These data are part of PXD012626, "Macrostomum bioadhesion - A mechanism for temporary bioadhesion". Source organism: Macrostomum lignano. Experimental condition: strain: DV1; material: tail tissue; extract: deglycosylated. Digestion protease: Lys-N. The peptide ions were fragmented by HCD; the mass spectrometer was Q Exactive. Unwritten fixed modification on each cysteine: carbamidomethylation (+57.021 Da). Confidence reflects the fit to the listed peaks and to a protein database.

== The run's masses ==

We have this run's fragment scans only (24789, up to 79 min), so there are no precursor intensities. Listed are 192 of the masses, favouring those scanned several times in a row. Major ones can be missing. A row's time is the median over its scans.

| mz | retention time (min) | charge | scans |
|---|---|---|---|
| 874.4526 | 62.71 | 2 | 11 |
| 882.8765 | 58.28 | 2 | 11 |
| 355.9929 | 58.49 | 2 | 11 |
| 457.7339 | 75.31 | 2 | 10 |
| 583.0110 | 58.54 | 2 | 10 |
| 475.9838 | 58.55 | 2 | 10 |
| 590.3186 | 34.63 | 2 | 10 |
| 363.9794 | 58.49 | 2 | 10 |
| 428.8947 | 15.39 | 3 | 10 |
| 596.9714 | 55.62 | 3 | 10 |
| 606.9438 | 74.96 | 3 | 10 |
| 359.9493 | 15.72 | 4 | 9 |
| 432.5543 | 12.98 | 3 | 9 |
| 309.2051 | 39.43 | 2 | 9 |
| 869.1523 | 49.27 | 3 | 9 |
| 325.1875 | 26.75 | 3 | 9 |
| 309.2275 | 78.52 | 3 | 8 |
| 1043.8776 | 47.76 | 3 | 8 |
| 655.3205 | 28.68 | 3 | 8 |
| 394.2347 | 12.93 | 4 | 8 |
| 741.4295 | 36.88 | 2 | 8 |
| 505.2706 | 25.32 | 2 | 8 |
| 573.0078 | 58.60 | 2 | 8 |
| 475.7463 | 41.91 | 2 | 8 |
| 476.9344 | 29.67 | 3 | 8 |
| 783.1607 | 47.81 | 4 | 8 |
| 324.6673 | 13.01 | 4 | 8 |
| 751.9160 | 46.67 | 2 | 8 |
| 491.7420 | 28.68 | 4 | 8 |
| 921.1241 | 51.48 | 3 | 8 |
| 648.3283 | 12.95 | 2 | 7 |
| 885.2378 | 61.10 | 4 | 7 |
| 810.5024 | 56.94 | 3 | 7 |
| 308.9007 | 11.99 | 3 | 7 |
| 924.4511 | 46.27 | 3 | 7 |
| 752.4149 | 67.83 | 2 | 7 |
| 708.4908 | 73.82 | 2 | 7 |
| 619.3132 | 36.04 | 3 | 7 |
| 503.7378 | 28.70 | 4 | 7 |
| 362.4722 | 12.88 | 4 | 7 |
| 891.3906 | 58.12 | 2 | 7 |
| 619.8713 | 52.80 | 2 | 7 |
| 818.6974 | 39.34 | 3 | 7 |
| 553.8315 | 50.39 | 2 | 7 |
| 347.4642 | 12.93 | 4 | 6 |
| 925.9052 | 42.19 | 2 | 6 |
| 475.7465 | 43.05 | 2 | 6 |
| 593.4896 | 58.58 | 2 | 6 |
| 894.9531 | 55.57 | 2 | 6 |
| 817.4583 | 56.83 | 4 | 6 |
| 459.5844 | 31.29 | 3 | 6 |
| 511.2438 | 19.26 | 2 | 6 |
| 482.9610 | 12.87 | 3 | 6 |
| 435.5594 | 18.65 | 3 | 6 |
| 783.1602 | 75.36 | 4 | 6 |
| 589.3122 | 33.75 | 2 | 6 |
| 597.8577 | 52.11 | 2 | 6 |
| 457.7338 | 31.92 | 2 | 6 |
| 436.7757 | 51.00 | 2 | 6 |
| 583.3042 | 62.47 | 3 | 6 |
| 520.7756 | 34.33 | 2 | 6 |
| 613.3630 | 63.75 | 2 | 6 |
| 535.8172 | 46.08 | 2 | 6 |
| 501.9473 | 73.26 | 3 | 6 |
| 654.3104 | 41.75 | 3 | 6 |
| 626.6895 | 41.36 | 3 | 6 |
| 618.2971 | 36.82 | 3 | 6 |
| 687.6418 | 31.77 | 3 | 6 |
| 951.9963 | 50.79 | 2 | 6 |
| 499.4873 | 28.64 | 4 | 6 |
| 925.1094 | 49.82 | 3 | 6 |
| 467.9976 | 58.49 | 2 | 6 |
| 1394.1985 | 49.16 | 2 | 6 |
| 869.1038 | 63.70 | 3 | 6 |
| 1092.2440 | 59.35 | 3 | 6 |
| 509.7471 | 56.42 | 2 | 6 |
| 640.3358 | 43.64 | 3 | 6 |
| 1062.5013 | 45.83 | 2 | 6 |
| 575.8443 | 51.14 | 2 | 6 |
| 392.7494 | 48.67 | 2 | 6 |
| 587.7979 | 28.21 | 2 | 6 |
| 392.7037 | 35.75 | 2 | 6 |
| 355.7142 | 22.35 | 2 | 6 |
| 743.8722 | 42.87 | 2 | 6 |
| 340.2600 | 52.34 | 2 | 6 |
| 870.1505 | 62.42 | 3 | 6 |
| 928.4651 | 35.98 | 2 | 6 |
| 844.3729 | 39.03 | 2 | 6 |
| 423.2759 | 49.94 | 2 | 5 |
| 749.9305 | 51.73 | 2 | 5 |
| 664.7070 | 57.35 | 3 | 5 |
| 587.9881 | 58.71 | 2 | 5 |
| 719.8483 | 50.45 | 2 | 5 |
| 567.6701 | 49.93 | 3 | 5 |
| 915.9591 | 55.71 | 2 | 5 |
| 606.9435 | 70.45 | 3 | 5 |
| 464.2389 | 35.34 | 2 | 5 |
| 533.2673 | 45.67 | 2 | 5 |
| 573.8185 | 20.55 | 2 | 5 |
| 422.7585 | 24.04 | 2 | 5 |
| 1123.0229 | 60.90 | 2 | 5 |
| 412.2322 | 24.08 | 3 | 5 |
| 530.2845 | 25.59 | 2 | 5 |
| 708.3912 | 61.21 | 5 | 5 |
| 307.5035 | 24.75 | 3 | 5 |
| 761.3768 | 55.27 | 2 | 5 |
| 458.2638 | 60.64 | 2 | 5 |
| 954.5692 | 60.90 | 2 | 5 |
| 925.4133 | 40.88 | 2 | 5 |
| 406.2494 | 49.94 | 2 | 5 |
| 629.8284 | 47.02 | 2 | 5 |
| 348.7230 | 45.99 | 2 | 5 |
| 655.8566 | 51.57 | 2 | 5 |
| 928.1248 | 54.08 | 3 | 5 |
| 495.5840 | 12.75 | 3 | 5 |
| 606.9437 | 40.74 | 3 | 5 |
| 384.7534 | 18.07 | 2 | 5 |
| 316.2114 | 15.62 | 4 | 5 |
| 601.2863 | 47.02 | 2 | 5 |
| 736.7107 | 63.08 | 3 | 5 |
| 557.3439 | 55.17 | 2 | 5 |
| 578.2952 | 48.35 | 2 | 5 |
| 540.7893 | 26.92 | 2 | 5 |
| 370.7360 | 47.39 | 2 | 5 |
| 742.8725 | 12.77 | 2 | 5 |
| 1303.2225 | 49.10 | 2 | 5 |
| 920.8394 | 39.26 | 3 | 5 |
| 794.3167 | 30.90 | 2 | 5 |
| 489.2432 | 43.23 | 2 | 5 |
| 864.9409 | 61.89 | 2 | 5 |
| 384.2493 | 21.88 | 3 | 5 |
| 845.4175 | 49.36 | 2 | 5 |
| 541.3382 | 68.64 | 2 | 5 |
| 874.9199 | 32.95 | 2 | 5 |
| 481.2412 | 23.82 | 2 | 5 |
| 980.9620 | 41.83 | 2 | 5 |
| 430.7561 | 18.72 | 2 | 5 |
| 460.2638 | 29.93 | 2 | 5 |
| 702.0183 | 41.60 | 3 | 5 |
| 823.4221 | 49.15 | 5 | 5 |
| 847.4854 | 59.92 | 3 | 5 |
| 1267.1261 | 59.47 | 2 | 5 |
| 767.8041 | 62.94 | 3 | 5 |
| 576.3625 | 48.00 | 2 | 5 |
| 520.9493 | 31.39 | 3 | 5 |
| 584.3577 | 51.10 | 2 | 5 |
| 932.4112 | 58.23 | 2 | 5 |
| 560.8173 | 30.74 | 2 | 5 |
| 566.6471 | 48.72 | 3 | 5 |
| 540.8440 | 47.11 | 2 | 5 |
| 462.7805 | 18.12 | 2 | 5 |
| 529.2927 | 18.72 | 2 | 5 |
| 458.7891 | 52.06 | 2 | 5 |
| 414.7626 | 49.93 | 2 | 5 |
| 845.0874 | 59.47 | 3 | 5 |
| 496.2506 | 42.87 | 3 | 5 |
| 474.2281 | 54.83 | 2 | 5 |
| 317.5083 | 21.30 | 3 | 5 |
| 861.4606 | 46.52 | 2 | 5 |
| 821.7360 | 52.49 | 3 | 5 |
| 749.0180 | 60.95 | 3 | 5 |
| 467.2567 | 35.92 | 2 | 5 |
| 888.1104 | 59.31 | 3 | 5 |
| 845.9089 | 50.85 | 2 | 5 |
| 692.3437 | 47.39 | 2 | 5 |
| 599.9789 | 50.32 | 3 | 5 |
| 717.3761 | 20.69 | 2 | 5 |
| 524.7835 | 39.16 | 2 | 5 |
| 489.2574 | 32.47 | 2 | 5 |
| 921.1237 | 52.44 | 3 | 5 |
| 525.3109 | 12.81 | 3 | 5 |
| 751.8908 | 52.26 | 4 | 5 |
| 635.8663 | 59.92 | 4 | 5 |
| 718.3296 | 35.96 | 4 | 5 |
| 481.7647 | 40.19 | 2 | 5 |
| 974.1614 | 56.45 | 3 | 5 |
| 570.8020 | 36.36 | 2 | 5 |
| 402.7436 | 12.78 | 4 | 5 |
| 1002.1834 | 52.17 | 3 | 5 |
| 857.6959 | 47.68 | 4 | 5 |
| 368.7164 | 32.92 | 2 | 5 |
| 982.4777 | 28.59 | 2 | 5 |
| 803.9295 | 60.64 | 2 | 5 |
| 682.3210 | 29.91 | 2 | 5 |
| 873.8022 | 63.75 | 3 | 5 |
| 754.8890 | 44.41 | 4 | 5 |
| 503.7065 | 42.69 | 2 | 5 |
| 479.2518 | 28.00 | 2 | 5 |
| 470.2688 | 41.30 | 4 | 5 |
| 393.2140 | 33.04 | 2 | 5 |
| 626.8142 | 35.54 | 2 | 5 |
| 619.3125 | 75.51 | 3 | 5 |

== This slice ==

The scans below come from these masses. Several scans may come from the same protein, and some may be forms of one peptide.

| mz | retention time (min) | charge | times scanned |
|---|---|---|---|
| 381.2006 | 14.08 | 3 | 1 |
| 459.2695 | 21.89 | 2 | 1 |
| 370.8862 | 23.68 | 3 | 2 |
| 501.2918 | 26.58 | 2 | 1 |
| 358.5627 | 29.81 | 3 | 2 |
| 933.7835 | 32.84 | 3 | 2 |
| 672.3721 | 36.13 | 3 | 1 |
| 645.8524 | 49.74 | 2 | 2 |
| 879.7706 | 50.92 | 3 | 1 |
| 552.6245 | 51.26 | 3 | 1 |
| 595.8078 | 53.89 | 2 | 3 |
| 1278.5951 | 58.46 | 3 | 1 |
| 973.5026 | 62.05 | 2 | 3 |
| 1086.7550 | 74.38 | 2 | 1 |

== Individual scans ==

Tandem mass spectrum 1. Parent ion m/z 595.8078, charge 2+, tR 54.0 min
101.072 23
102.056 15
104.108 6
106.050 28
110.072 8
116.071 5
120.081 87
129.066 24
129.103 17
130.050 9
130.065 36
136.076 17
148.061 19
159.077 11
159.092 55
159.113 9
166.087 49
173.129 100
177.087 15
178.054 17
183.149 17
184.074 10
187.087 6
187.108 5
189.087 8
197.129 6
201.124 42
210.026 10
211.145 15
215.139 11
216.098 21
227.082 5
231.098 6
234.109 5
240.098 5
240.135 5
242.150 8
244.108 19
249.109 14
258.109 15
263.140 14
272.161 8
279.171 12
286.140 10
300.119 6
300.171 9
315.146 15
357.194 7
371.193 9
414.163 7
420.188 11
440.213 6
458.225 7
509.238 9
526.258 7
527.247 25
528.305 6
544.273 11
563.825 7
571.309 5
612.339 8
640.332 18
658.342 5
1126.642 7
Likeliest peptide: SIATDGLLWGAS, probability 0.99
Source protein: Translation elongation factor EF1B beta/delta subunit guanine nucleotide exchange domain-containing protein (BOX15_Mlig005313g2, A0A267GLP4)
Ions assigned: y1 106.05, y2-H2O 159.08, Imm-W 159.09, a2 173.13, y2 177.09, b2 201.12, y3-H2O 216.10, y3 234.11, b3 272.16, DGL internal 286.14, WGA internal 315.15, LWG internal 357.19, y4 420.19, b6-H2O 527.25, b7-H2O 640.33, b7 658.34

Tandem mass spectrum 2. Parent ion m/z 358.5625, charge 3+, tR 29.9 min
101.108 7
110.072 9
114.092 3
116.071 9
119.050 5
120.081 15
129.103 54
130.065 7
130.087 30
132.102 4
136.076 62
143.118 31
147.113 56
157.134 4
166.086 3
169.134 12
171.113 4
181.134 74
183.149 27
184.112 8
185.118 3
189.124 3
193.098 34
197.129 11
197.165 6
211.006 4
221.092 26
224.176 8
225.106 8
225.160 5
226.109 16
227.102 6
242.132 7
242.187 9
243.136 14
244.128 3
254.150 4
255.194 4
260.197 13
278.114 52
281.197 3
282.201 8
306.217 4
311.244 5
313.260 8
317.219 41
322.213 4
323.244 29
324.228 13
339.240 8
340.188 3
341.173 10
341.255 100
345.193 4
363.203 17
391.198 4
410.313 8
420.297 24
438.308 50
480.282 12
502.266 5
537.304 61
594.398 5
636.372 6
Likeliest peptide: KLVPVGYGIK, probability 0.99
Source protein: Translation elongation factor EF1B beta/delta subunit guanine nucleotide exchange domain-containing protein (BOX15_Mlig005313g2, A0A267GLP4)
Ions assigned: a1 101.11, y1-H2O 129.10, y1-NH3 130.09, Imm-Y 136.08, GI-CO internal 143.12, y1 147.11, VP-CO internal 169.13, GI internal 171.11, GY-CO internal 193.10, VP internal 197.13, GY internal 221.09, b2-H2O 224.18, b2-NH3 225.16, b2 242.19, PVG internal 254.15, y2 260.20, GYG internal 278.11, a3 313.26, y3 317.22, b3-H2O 323.24, b3-NH3 324.23, b3 341.26, GYGI internal 391.20, a4 410.31, b4-H2O 420.30, b4 438.31, y4 480.28, y5 537.30, b6 594.40, y6 636.37

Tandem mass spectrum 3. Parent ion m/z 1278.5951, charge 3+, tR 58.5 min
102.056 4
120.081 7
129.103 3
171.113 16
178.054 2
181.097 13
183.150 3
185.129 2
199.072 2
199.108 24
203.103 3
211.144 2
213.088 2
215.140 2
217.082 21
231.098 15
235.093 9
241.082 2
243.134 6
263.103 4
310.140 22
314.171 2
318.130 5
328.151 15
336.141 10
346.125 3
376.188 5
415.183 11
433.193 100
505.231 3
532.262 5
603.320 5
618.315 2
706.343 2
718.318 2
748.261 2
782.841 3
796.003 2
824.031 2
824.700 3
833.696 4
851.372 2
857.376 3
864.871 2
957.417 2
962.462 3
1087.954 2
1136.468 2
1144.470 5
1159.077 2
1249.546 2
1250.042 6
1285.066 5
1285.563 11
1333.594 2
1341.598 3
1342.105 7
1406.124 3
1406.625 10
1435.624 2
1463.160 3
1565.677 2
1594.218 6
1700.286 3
Likeliest peptide: KRFCNQQCQNAEYGQ[+0.9840]TCGGPLAIEIFDLVPTES as its M+2 isotope, probability 0.55 / KRFCNQQCQNAEYGQTCGGPLAIEIFDLVPTES as its M+3 isotope, probability 0.20 / KRFCNQQCQN[+0.9840]AEYGQTCGGPLAIEIFDLVPTES as its M+2 isotope, probability 0.10 / none of these, probability 0.15
Source protein: a variant or close relative of WSC domain-containing protein (BOX15_Mlig024181g1, A0A267DDF4)
Ions assigned (first sequence): Imm-E 102.06, Imm-F 120.08, PT-CO internal 171.11, PT-H2O internal 181.10, PL-CO internal 183.15, LA internal 185.13, PT internal 199.11, Q[+0.9840]T-CO internal 203.10, PL internal 211.14, Q[+0.9840]T-H2O internal 213.09, IE-CO internal 215.14, y2-H2O 217.08, Q[+0.9840]T internal 231.10, y2 235.09, IE internal 243.13, FD internal 263.10, PTE-H2O internal 310.14, AIE internal 314.17, y3-H2O 318.13, PTE internal 328.15, y3 336.14, IFD internal 376.19, y4-H2O 415.18, y4 433.19, EIFD internal 505.23, y5 532.26, b5 706.34, b11 2+ 718.32, b12 2+ 782.84, b15 2+ 957.42, b7 962.46, b17 2+ 1087.95, b19-NH3 2+ 1136.47, b21 2+ 1250.04, b22 2+ 1285.56, b23-NH3 2+ 1333.59, b23 2+ 1342.11, b24 2+ 1406.63, b11 1435.62, b25 2+ 1463.16, b27 2+ 1594.22, b29 2+ 1700.29

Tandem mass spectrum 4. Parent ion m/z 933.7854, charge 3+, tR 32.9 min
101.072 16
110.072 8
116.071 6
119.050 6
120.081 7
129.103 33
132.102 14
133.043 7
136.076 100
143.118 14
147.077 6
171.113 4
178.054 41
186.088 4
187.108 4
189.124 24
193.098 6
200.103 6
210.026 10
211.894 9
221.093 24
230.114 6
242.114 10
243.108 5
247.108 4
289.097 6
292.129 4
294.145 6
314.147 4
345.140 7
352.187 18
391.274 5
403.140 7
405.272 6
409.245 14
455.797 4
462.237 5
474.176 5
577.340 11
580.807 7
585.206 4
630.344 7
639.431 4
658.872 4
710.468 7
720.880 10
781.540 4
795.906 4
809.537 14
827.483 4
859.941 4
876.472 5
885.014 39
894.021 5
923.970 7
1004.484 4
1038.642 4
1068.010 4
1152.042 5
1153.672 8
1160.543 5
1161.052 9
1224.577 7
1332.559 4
Likeliest peptide: KIIRGAAVTQDYCNQQCQNAQYGL, probability 0.99
Source protein: a variant or close relative of WSC domain-containing protein (BOX15_Mlig024181g1, A0A267DDF4)
Ions assigned: Imm-Q 101.07, y1 132.10, Imm-C(cam) 133.04, Imm-Y 136.08, y2-H2O 171.11, y2 189.12, GAA internal 200.10, QNA internal 314.15, TQD internal 345.14, y3 352.19, CNQ internal 403.14, b8 2+ 405.27, b9 2+ 455.80, y4-H2O 462.24, CQNA internal 474.18, b11 2+ 577.34, b6 639.43, b12 2+ 658.87, b7 710.47, a8 781.54, b14 2+ 795.91, b8 809.54, b15 2+ 859.94, b16 2+ 923.97, b10 1038.64, b18 2+ 1068.01, b20-NH3 2+ 1152.04, b11 1153.67, b20 2+ 1160.54, b20 2+ 13C 1161.05, b21 2+ 1224.58

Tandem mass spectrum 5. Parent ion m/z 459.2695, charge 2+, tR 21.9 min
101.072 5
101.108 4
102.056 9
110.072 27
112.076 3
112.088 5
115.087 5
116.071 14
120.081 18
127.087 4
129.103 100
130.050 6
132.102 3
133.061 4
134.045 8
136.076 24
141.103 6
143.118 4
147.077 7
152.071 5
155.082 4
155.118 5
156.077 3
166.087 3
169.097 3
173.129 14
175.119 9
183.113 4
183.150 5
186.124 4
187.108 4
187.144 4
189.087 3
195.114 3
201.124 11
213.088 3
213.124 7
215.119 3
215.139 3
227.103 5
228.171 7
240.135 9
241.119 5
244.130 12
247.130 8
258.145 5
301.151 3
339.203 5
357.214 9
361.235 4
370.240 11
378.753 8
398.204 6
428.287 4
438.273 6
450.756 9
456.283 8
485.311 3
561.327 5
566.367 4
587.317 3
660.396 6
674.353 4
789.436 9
Likeliest peptide: KEVKVSLD, probability 0.98
Source protein: V-type proton ATPase subunit E (BOX15_Mlig015328g1, A0A267E4G6)
Ions assigned: a1 101.11, Imm-E 102.06, y1 134.05, b2-H2O 240.14, b2-NH3 241.12, y2 247.13, b2 258.15, b3-H2O 339.20, b3 357.21, prec-NH3 2+ 450.76, b4 485.31, y5 561.33, b5-H2O 566.37, y6 660.40, y7 789.44

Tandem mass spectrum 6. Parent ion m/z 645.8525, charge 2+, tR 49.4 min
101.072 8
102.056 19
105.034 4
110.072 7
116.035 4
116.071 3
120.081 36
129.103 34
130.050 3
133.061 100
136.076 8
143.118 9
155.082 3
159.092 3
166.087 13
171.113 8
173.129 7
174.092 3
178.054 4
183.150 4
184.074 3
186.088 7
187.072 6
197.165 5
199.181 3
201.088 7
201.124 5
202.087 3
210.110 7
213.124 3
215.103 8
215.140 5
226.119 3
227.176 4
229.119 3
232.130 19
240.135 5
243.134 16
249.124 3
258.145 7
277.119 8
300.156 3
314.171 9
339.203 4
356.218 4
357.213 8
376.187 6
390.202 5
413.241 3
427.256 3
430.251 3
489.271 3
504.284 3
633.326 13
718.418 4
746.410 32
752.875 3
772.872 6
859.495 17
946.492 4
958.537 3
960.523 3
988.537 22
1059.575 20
Likeliest peptide: KEVFEILEAVN, probability 0.99
Source protein: Peptidase_M14 domain-containing protein (A0A1I8H0C5)
Ions assigned: Imm-E 102.06, y1-NH3 116.04, Imm-F 120.08, y1 133.06, AV-CO internal 143.12, AV internal 171.11, IL-CO internal 199.18, EA internal 201.09, EV-CO internal 201.12, y2-NH3 215.10, EI-CO internal 215.14, IL internal 227.18, EV internal 229.12, y2 232.13, b2-H2O 240.14, EI internal 243.13, FE-CO internal 249.12, b2 258.15, FE internal 277.12, EAV internal 300.16, LEA internal 314.17, b3-H2O 339.20, EIL internal 356.22, b3 357.21, EVF internal 376.19, FEI internal 390.20, LEAV internal 413.24, ILEA internal 427.26, b7 2+ 430.25, VFEI internal 489.27, b4 504.28, b5 633.33, a6 718.42, b6 746.41, b7 859.50, b8 988.54, b9 1059.58

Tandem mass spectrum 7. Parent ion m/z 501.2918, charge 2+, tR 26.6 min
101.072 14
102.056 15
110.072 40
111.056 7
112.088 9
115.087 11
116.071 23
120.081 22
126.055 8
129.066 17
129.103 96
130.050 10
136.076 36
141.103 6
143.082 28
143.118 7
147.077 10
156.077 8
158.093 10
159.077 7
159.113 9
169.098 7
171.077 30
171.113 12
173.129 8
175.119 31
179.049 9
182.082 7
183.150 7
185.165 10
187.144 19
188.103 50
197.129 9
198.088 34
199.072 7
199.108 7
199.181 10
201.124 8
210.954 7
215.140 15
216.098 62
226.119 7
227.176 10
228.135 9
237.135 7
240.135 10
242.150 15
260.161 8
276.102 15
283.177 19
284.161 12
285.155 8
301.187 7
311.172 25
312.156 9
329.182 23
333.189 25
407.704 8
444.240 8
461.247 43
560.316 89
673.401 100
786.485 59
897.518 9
Likeliest peptide: NTLLVQGTR, probability 0.99
Source protein: Ribosomal_L18e/L15P domain-containing protein (A0A1I8I5A4)
Ions assigned: Imm-Q 101.07, Imm-R-NH3 112.09, y1-NH3 158.09, GT internal 159.08, y1 175.12, TL-CO internal 187.14, a2 188.10, TL-H2O internal 197.13, b2-H2O 198.09, b2-NH3 199.07, LL-CO internal 199.18, TL internal 215.14, b2 216.10, LL internal 227.18, VQ internal 228.14, VQG internal 285.16, a3 301.19, b3-H2O 311.17, b3-NH3 312.16, b3 329.18, y3 333.19, y4 461.25, y5 560.32, y6 673.40, y7 786.49

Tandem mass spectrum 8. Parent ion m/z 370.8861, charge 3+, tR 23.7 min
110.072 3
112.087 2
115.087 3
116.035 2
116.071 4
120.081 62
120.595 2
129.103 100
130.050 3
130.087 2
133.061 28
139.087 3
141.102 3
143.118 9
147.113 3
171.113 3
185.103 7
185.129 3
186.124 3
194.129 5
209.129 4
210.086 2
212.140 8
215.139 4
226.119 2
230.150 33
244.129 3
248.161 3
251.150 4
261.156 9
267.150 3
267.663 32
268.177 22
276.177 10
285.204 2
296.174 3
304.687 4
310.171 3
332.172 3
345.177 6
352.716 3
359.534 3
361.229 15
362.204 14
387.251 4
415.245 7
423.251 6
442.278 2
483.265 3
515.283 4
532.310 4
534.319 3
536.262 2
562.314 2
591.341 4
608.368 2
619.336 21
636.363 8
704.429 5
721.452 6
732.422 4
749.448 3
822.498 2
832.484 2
Likeliest peptide: KRFFGITKN, probability 0.99
Source protein: a variant or close relative of WSC domain-containing protein (BOX15_Mlig024181g1, A0A267DDF4)
Ions assigned: Imm-R-NH3 112.09, y1-NH3 116.04, Imm-F 120.08, y1 133.06, y2-NH3 244.13, y2 261.16, b2-NH3 268.18, b2 285.20, b5-NH3 2+ 310.17, y3-NH3 345.18, y3 362.20, b3-NH3 415.25, y8-NH3 2+ 483.27, y5-NH3 515.28, y5 532.31, b4-NH3 562.31, a5 608.37, b5-NH3 619.34, b5 636.36, a6 721.45, b6-NH3 732.42, b6 749.45, b7-H2O 832.48

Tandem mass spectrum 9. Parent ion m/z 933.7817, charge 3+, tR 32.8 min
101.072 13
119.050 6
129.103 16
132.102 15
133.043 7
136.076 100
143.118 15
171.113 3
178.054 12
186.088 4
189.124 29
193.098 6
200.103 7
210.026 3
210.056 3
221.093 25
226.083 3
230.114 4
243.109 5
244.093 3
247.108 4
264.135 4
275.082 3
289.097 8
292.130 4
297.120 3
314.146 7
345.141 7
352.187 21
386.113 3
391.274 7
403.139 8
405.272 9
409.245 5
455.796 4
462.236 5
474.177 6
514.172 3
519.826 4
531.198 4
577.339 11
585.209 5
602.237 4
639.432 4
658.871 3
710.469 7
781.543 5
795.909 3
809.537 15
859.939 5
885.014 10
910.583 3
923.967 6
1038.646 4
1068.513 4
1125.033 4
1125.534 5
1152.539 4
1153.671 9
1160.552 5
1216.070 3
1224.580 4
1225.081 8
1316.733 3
The same precursor as scan 4 and at about the same time. The peaks in common include scan 4's b14 2+, b15 2+, b16 2+, b20 2+, b21 2+, y1, y2 and y3.
Likeliest peptide: KIIRGAAVTQDYCNQQCQNAQYGL, probability 0.99
Source protein: a variant or close relative of WSC domain-containing protein (BOX15_Mlig024181g1, A0A267DDF4)
Ions assigned: Imm-Q 101.07, y1 132.10, Imm-C(cam) 133.04, Imm-Y 136.08, y2-H2O 171.11, NA internal 186.09, y2 189.12, YG-CO internal 193.10, AQ internal 200.10, YG internal 221.09, TQ internal 230.11, NQ internal 243.11, QD internal 244.09, QY-CO internal 264.14, CN internal 275.08, QC internal 289.10, QY internal 292.13, QNA internal 314.15, TQD internal 345.14, y3 352.19, CNQ internal 403.14, b8 2+ 405.27, b9 2+ 455.80, y4-H2O 462.24, CQNA internal 474.18, b10 2+ 519.83, CNQQ internal 531.20, b11 2+ 577.34, b6 639.43, b12 2+ 658.87, b7 710.47, a8 781.54, b14 2+ 795.91, b8 809.54, b15 2+ 859.94, b9 910.58, b16 2+ 923.97, b10 1038.65, b19 2+ 1125.03, b19 2+ 13C 1125.53, b11 1153.67, b20 2+ 1160.55, b21-NH3 2+ 1216.07, b21 2+ 1224.58, b21 2+ 13C 1225.08, b12 1316.73

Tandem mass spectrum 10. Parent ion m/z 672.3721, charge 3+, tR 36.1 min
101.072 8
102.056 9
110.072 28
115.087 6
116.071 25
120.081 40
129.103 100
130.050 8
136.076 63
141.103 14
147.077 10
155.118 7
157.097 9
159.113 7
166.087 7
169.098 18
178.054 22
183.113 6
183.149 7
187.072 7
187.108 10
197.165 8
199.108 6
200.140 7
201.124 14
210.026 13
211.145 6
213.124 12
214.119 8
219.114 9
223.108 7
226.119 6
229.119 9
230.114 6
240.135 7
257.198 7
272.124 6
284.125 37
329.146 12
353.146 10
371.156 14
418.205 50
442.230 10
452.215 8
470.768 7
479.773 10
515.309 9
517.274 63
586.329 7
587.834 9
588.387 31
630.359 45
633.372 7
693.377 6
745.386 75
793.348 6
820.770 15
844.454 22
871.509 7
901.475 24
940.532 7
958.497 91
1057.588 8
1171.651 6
Likeliest peptide: KKAFLPADSVGGVDIVGREG, probability 0.99
Source protein: V-type proton ATPase subunit E (BOX15_Mlig015328g1, A0A267E4G6)
Ions assigned: Imm-E 102.06, Imm-F 120.08, b2 2+ 129.10, PA-CO internal 141.10, VG internal 157.10, SV-CO internal 159.11, PA internal 169.10, LP-CO internal 183.15, y2-H2O 187.07, SV internal 187.11, KA internal 200.14, DI-CO internal 201.12, LP internal 211.15, VGG internal 214.12, AF internal 219.11, DI internal 229.12, b2 257.20, GVD internal 272.12, PAD internal 284.13, GGVD internal 329.15, PADS internal 371.16, y4 418.21, b9-H2O 2+ 470.77, b9 2+ 479.77, y5 517.27, b12 2+ 586.33, b5 588.39, y6 630.36, b14 2+ 693.38, y7 745.39, y8 844.45, b8 871.51, y9 901.48, b9-H2O 940.53, y10 958.50, b12 1171.65

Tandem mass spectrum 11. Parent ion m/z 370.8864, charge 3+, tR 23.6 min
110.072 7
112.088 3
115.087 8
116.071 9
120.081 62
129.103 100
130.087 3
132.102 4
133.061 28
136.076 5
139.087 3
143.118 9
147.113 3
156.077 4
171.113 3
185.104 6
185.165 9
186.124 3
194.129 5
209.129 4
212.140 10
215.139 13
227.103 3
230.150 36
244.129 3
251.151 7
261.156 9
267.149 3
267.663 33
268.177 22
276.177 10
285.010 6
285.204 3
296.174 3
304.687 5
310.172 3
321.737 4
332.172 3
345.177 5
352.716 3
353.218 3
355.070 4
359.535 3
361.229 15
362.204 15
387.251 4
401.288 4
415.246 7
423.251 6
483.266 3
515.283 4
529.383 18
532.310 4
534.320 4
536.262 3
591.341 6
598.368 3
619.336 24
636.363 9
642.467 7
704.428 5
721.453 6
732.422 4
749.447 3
The same precursor as scan 8 and at about the same time. Recurring here: that scan's b2, b5, b6, y1, y2, y3 and y5.
Likeliest peptide: KRFFGITKN, probability 0.99
Source protein: a variant or close relative of WSC domain-containing protein (BOX15_Mlig024181g1, A0A267DDF4)
Ions assigned: Imm-R-NH3 112.09, Imm-F 120.08, y1 133.06, y2-NH3 244.13, y2 261.16, b2-NH3 268.18, b2 285.20, b5-NH3 2+ 310.17, y3-NH3 345.18, y3 362.20, b3-NH3 415.25, y8-NH3 2+ 483.27, y5-NH3 515.28, y5 532.31, b5-NH3 619.34, b5 636.36, a6 721.45, b6-NH3 732.42, b6 749.45

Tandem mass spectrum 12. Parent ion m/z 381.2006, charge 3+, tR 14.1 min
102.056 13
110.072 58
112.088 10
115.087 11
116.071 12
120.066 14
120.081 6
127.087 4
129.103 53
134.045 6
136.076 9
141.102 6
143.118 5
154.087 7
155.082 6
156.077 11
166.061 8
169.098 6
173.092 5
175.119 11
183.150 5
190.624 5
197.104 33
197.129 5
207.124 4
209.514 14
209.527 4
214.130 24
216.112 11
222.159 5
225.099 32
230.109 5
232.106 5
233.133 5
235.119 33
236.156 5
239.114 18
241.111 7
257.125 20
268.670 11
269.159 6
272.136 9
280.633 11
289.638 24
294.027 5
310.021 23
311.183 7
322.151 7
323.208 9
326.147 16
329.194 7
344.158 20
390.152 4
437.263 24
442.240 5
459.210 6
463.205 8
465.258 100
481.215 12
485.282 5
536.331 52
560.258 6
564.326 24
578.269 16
Likeliest peptide: GRPPGVPHSHT, probability 0.99
Source protein: Ribosomal_L18e/L15P domain-containing protein (A0A1I8I5A4)
Ions assigned: y1-H2O 102.06, Imm-H 110.07, Imm-R-NH3 112.09, y1 120.07, PG-CO internal 127.09, PG internal 155.08, b2-NH3 197.10, VP internal 197.13, PH-CO internal 207.12, b2 214.13, HS internal 225.10, y4-H2O 2+ 232.11, b5 2+ 233.13, PH internal 235.12, y2-H2O 239.11, y4 2+ 241.11, y2 257.13, y5-H2O 2+ 280.63, y5 2+ 289.64, b3 311.18, PHS internal 322.15, y3-H2O 326.15, y3 344.16, a5 437.26, PHSH internal 459.21, y4-H2O 463.21, b5 465.26, y4 481.22, a6 536.33, y5-H2O 560.26, b6 564.33, y5 578.27

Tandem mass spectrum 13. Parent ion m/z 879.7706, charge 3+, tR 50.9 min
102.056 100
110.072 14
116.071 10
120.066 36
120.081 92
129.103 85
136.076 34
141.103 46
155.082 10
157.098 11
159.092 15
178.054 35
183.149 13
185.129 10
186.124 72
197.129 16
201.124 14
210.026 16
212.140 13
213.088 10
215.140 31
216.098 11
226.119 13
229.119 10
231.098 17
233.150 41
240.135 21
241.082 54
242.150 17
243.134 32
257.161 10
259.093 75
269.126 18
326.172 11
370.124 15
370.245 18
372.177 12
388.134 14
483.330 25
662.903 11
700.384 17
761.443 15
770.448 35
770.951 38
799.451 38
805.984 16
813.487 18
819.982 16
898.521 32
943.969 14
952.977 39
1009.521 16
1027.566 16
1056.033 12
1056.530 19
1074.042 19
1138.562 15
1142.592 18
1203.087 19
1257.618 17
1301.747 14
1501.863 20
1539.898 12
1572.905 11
Likeliest peptide: KLQIGCVVEDDKVGTDFLEEEIT, probability 0.98
Source protein: Translation elongation factor EF1B beta/delta subunit guanine nucleotide exchange domain-containing protein (BOX15_Mlig005313g2, A0A267GLP4)
Ions assigned: y1-H2O 102.06, y1 120.07, Imm-F 120.08, y2-H2O 215.14, y2 233.15, EEE-H2O internal 370.12, b3 370.25, LEE internal 372.18, EEE internal 388.13, b4 483.33, b6 700.38, b7 799.45, b8 898.52, b17-H2O 2+ 943.97, b17 2+ 952.98, b18 2+ 1009.52, b9 1027.57, b19 2+ 1074.04, b20 2+ 1138.56, b10 1142.59, b21 2+ 1203.09, b11 1257.62

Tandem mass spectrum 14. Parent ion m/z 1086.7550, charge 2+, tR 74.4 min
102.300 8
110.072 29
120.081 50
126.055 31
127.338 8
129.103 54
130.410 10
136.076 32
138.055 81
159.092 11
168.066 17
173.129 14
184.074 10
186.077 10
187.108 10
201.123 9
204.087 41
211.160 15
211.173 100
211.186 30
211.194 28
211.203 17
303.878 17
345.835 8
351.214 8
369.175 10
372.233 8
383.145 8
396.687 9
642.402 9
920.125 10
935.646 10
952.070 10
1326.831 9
Likeliest peptide: unassigned

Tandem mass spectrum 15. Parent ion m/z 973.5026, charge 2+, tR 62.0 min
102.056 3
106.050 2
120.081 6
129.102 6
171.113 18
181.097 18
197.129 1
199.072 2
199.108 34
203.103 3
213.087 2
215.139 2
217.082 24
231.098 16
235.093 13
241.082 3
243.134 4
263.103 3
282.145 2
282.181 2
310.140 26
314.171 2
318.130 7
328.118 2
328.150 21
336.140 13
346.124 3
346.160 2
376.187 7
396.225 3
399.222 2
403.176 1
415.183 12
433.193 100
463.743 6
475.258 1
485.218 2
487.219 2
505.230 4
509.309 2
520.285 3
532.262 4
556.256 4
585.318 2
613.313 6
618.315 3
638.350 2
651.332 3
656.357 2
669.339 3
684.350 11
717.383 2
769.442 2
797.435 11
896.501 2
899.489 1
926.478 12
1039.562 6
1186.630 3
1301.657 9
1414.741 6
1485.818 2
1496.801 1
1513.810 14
Likeliest peptide: KCGGPLAIEIFDLVPTES, probability 0.99
Source protein: a variant or close relative of WSC domain-containing protein (BOX15_Mlig024181g1, A0A267DDF4)
Ions assigned: Imm-E 102.06, y1 106.05, Imm-F 120.08, PT-CO internal 171.11, PT-H2O internal 181.10, VP internal 197.13, PT internal 199.11, TE-CO internal 203.10, TE-H2O internal 213.09, IE-CO internal 215.14, y2-H2O 217.08, TE internal 231.10, y2 235.09, IE internal 243.13, FD internal 263.10, PLA internal 282.18, PTE-H2O internal 310.14, AIE internal 314.17, y3-H2O 318.13, PTE internal 328.15, y3 336.14, IFD internal 376.19, b4 403.18, y4-H2O 415.18, y4 433.19, b9 2+ 463.74, FDLV internal 475.26, EIFD internal 505.23, b10 2+ 520.29, y5 532.26, a6 585.32, b6 613.31, b12 2+ 651.33, a7 656.36, b7 684.35, a8 769.44, b8 797.44, b9 926.48, b10 1039.56, b11 1186.63, b12 1301.66, b13 1414.74, a14 1485.82, b14 1513.81

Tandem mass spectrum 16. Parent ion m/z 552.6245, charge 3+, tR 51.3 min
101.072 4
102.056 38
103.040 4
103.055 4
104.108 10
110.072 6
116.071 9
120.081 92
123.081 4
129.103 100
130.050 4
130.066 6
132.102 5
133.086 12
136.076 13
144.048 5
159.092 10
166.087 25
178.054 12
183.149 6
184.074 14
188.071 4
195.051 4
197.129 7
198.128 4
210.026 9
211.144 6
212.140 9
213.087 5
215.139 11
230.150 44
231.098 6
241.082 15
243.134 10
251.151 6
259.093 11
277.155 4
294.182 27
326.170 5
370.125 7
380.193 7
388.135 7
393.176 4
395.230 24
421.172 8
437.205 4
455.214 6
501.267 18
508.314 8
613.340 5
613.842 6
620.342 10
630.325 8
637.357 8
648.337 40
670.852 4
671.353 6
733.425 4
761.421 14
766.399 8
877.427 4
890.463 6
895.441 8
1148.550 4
Likeliest peptide: KVGTDFLEEEITKF, probability 0.99
Source protein: Translation elongation factor EF1B beta/delta subunit guanine nucleotide exchange domain-containing protein (BOX15_Mlig005313g2, A0A267GLP4)
Ions assigned: Imm-E 102.06, Imm-F 120.08, y1 166.09, b2-NH3 211.14, y2-NH3 277.16, y2 294.18, EEE-H2O internal 370.13, EEE internal 388.14, y3 395.23, GTDF internal 421.17, b5 501.27, y4 508.31, a6 620.34, b6-H2O 630.33, y5 637.36, b6 648.34, a7 733.43, b7 761.42, y6 766.40, y7-H2O 877.43, b8 890.46, y7 895.44, b10 1148.55

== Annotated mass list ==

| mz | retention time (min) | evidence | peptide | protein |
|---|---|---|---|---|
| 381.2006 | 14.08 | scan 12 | GRPPGVPHSHT | Ribosomal_L18e/L15P domain-containing protein (A0A1I8I5A4) |
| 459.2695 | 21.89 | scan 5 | KEVKVSLD | V-type proton ATPase subunit E (A0A267E4G6) |
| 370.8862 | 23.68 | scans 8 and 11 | KRFFGITKN | a variant or close relative of WSC domain-containing protein (A0A267DDF4) |
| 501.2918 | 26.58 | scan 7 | NTLLVQGTR | Ribosomal_L18e/L15P domain-containing protein (A0A1I8I5A4) |
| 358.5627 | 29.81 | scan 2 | KLVPVGYGIK | Translation elongation factor EF1B beta/delta subunit guanine nucleotide exchange domain-containing protein (A0A267GLP4) |
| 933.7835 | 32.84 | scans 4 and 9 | KIIRGAAVTQDYCNQQCQNAQYGL | a variant or close relative of WSC domain-containing protein (A0A267DDF4) |
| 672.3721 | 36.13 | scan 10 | KKAFLPADSVGGVDIVGREG | V-type proton ATPase subunit E (A0A267E4G6) |
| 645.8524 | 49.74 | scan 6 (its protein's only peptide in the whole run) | KEVFEILEAVN | Peptidase_M14 domain-containing protein (A0A1I8H0C5) (rests on one peptide) |
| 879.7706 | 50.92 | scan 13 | KLQIGCVVEDDKVGTDFLEEEIT | Translation elongation factor EF1B beta/delta subunit guanine nucleotide exchange domain-containing protein (A0A267GLP4) |
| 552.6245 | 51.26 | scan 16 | KVGTDFLEEEITKF | Translation elongation factor EF1B beta/delta subunit guanine nucleotide exchange domain-containing protein (A0A267GLP4) |
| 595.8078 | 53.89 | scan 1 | SIATDGLLWGAS | Translation elongation factor EF1B beta/delta subunit guanine nucleotide exchange domain-containing protein (A0A267GLP4) |
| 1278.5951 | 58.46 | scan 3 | KRFCNQQCQNAEYGQ[+0.9840]TCGGPLAIEIFDLVPTES as its M+2 isotope (uncertain) | a variant or close relative of WSC domain-containing protein (A0A267DDF4) |
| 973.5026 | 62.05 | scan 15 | KCGGPLAIEIFDLVPTES | a variant or close relative of WSC domain-containing protein (A0A267DDF4) |
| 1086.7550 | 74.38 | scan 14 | not assigned | - |

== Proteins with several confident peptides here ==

- Scans 1, 2, 13 and 16: 4 peptides of Translation elongation factor EF1B beta/delta subunit guanine nucleotide exchange domain-containing protein (BOX15_Mlig005313g2, A0A267GLP4). These scans cover residues 183-229 of its 244 residues.
- Scans 3, 4, 8, 9, 11 and 15: 4 peptides of WSC domain-containing protein (BOX15_Mlig024181g1, A0A267DDF4) or of its close relatives.
- Scans 5 and 10: 2 peptides of V-type proton ATPase subunit E (BOX15_Mlig015328g1, A0A267E4G6). These scans cover residues 173-200 of its 238 residues.
- Scans 7 and 12: 2 peptides of Ribosomal_L18e/L15P domain-containing protein (A0A1I8I5A4). These scans cover residues 135-143 and 152-162 of its 187 residues.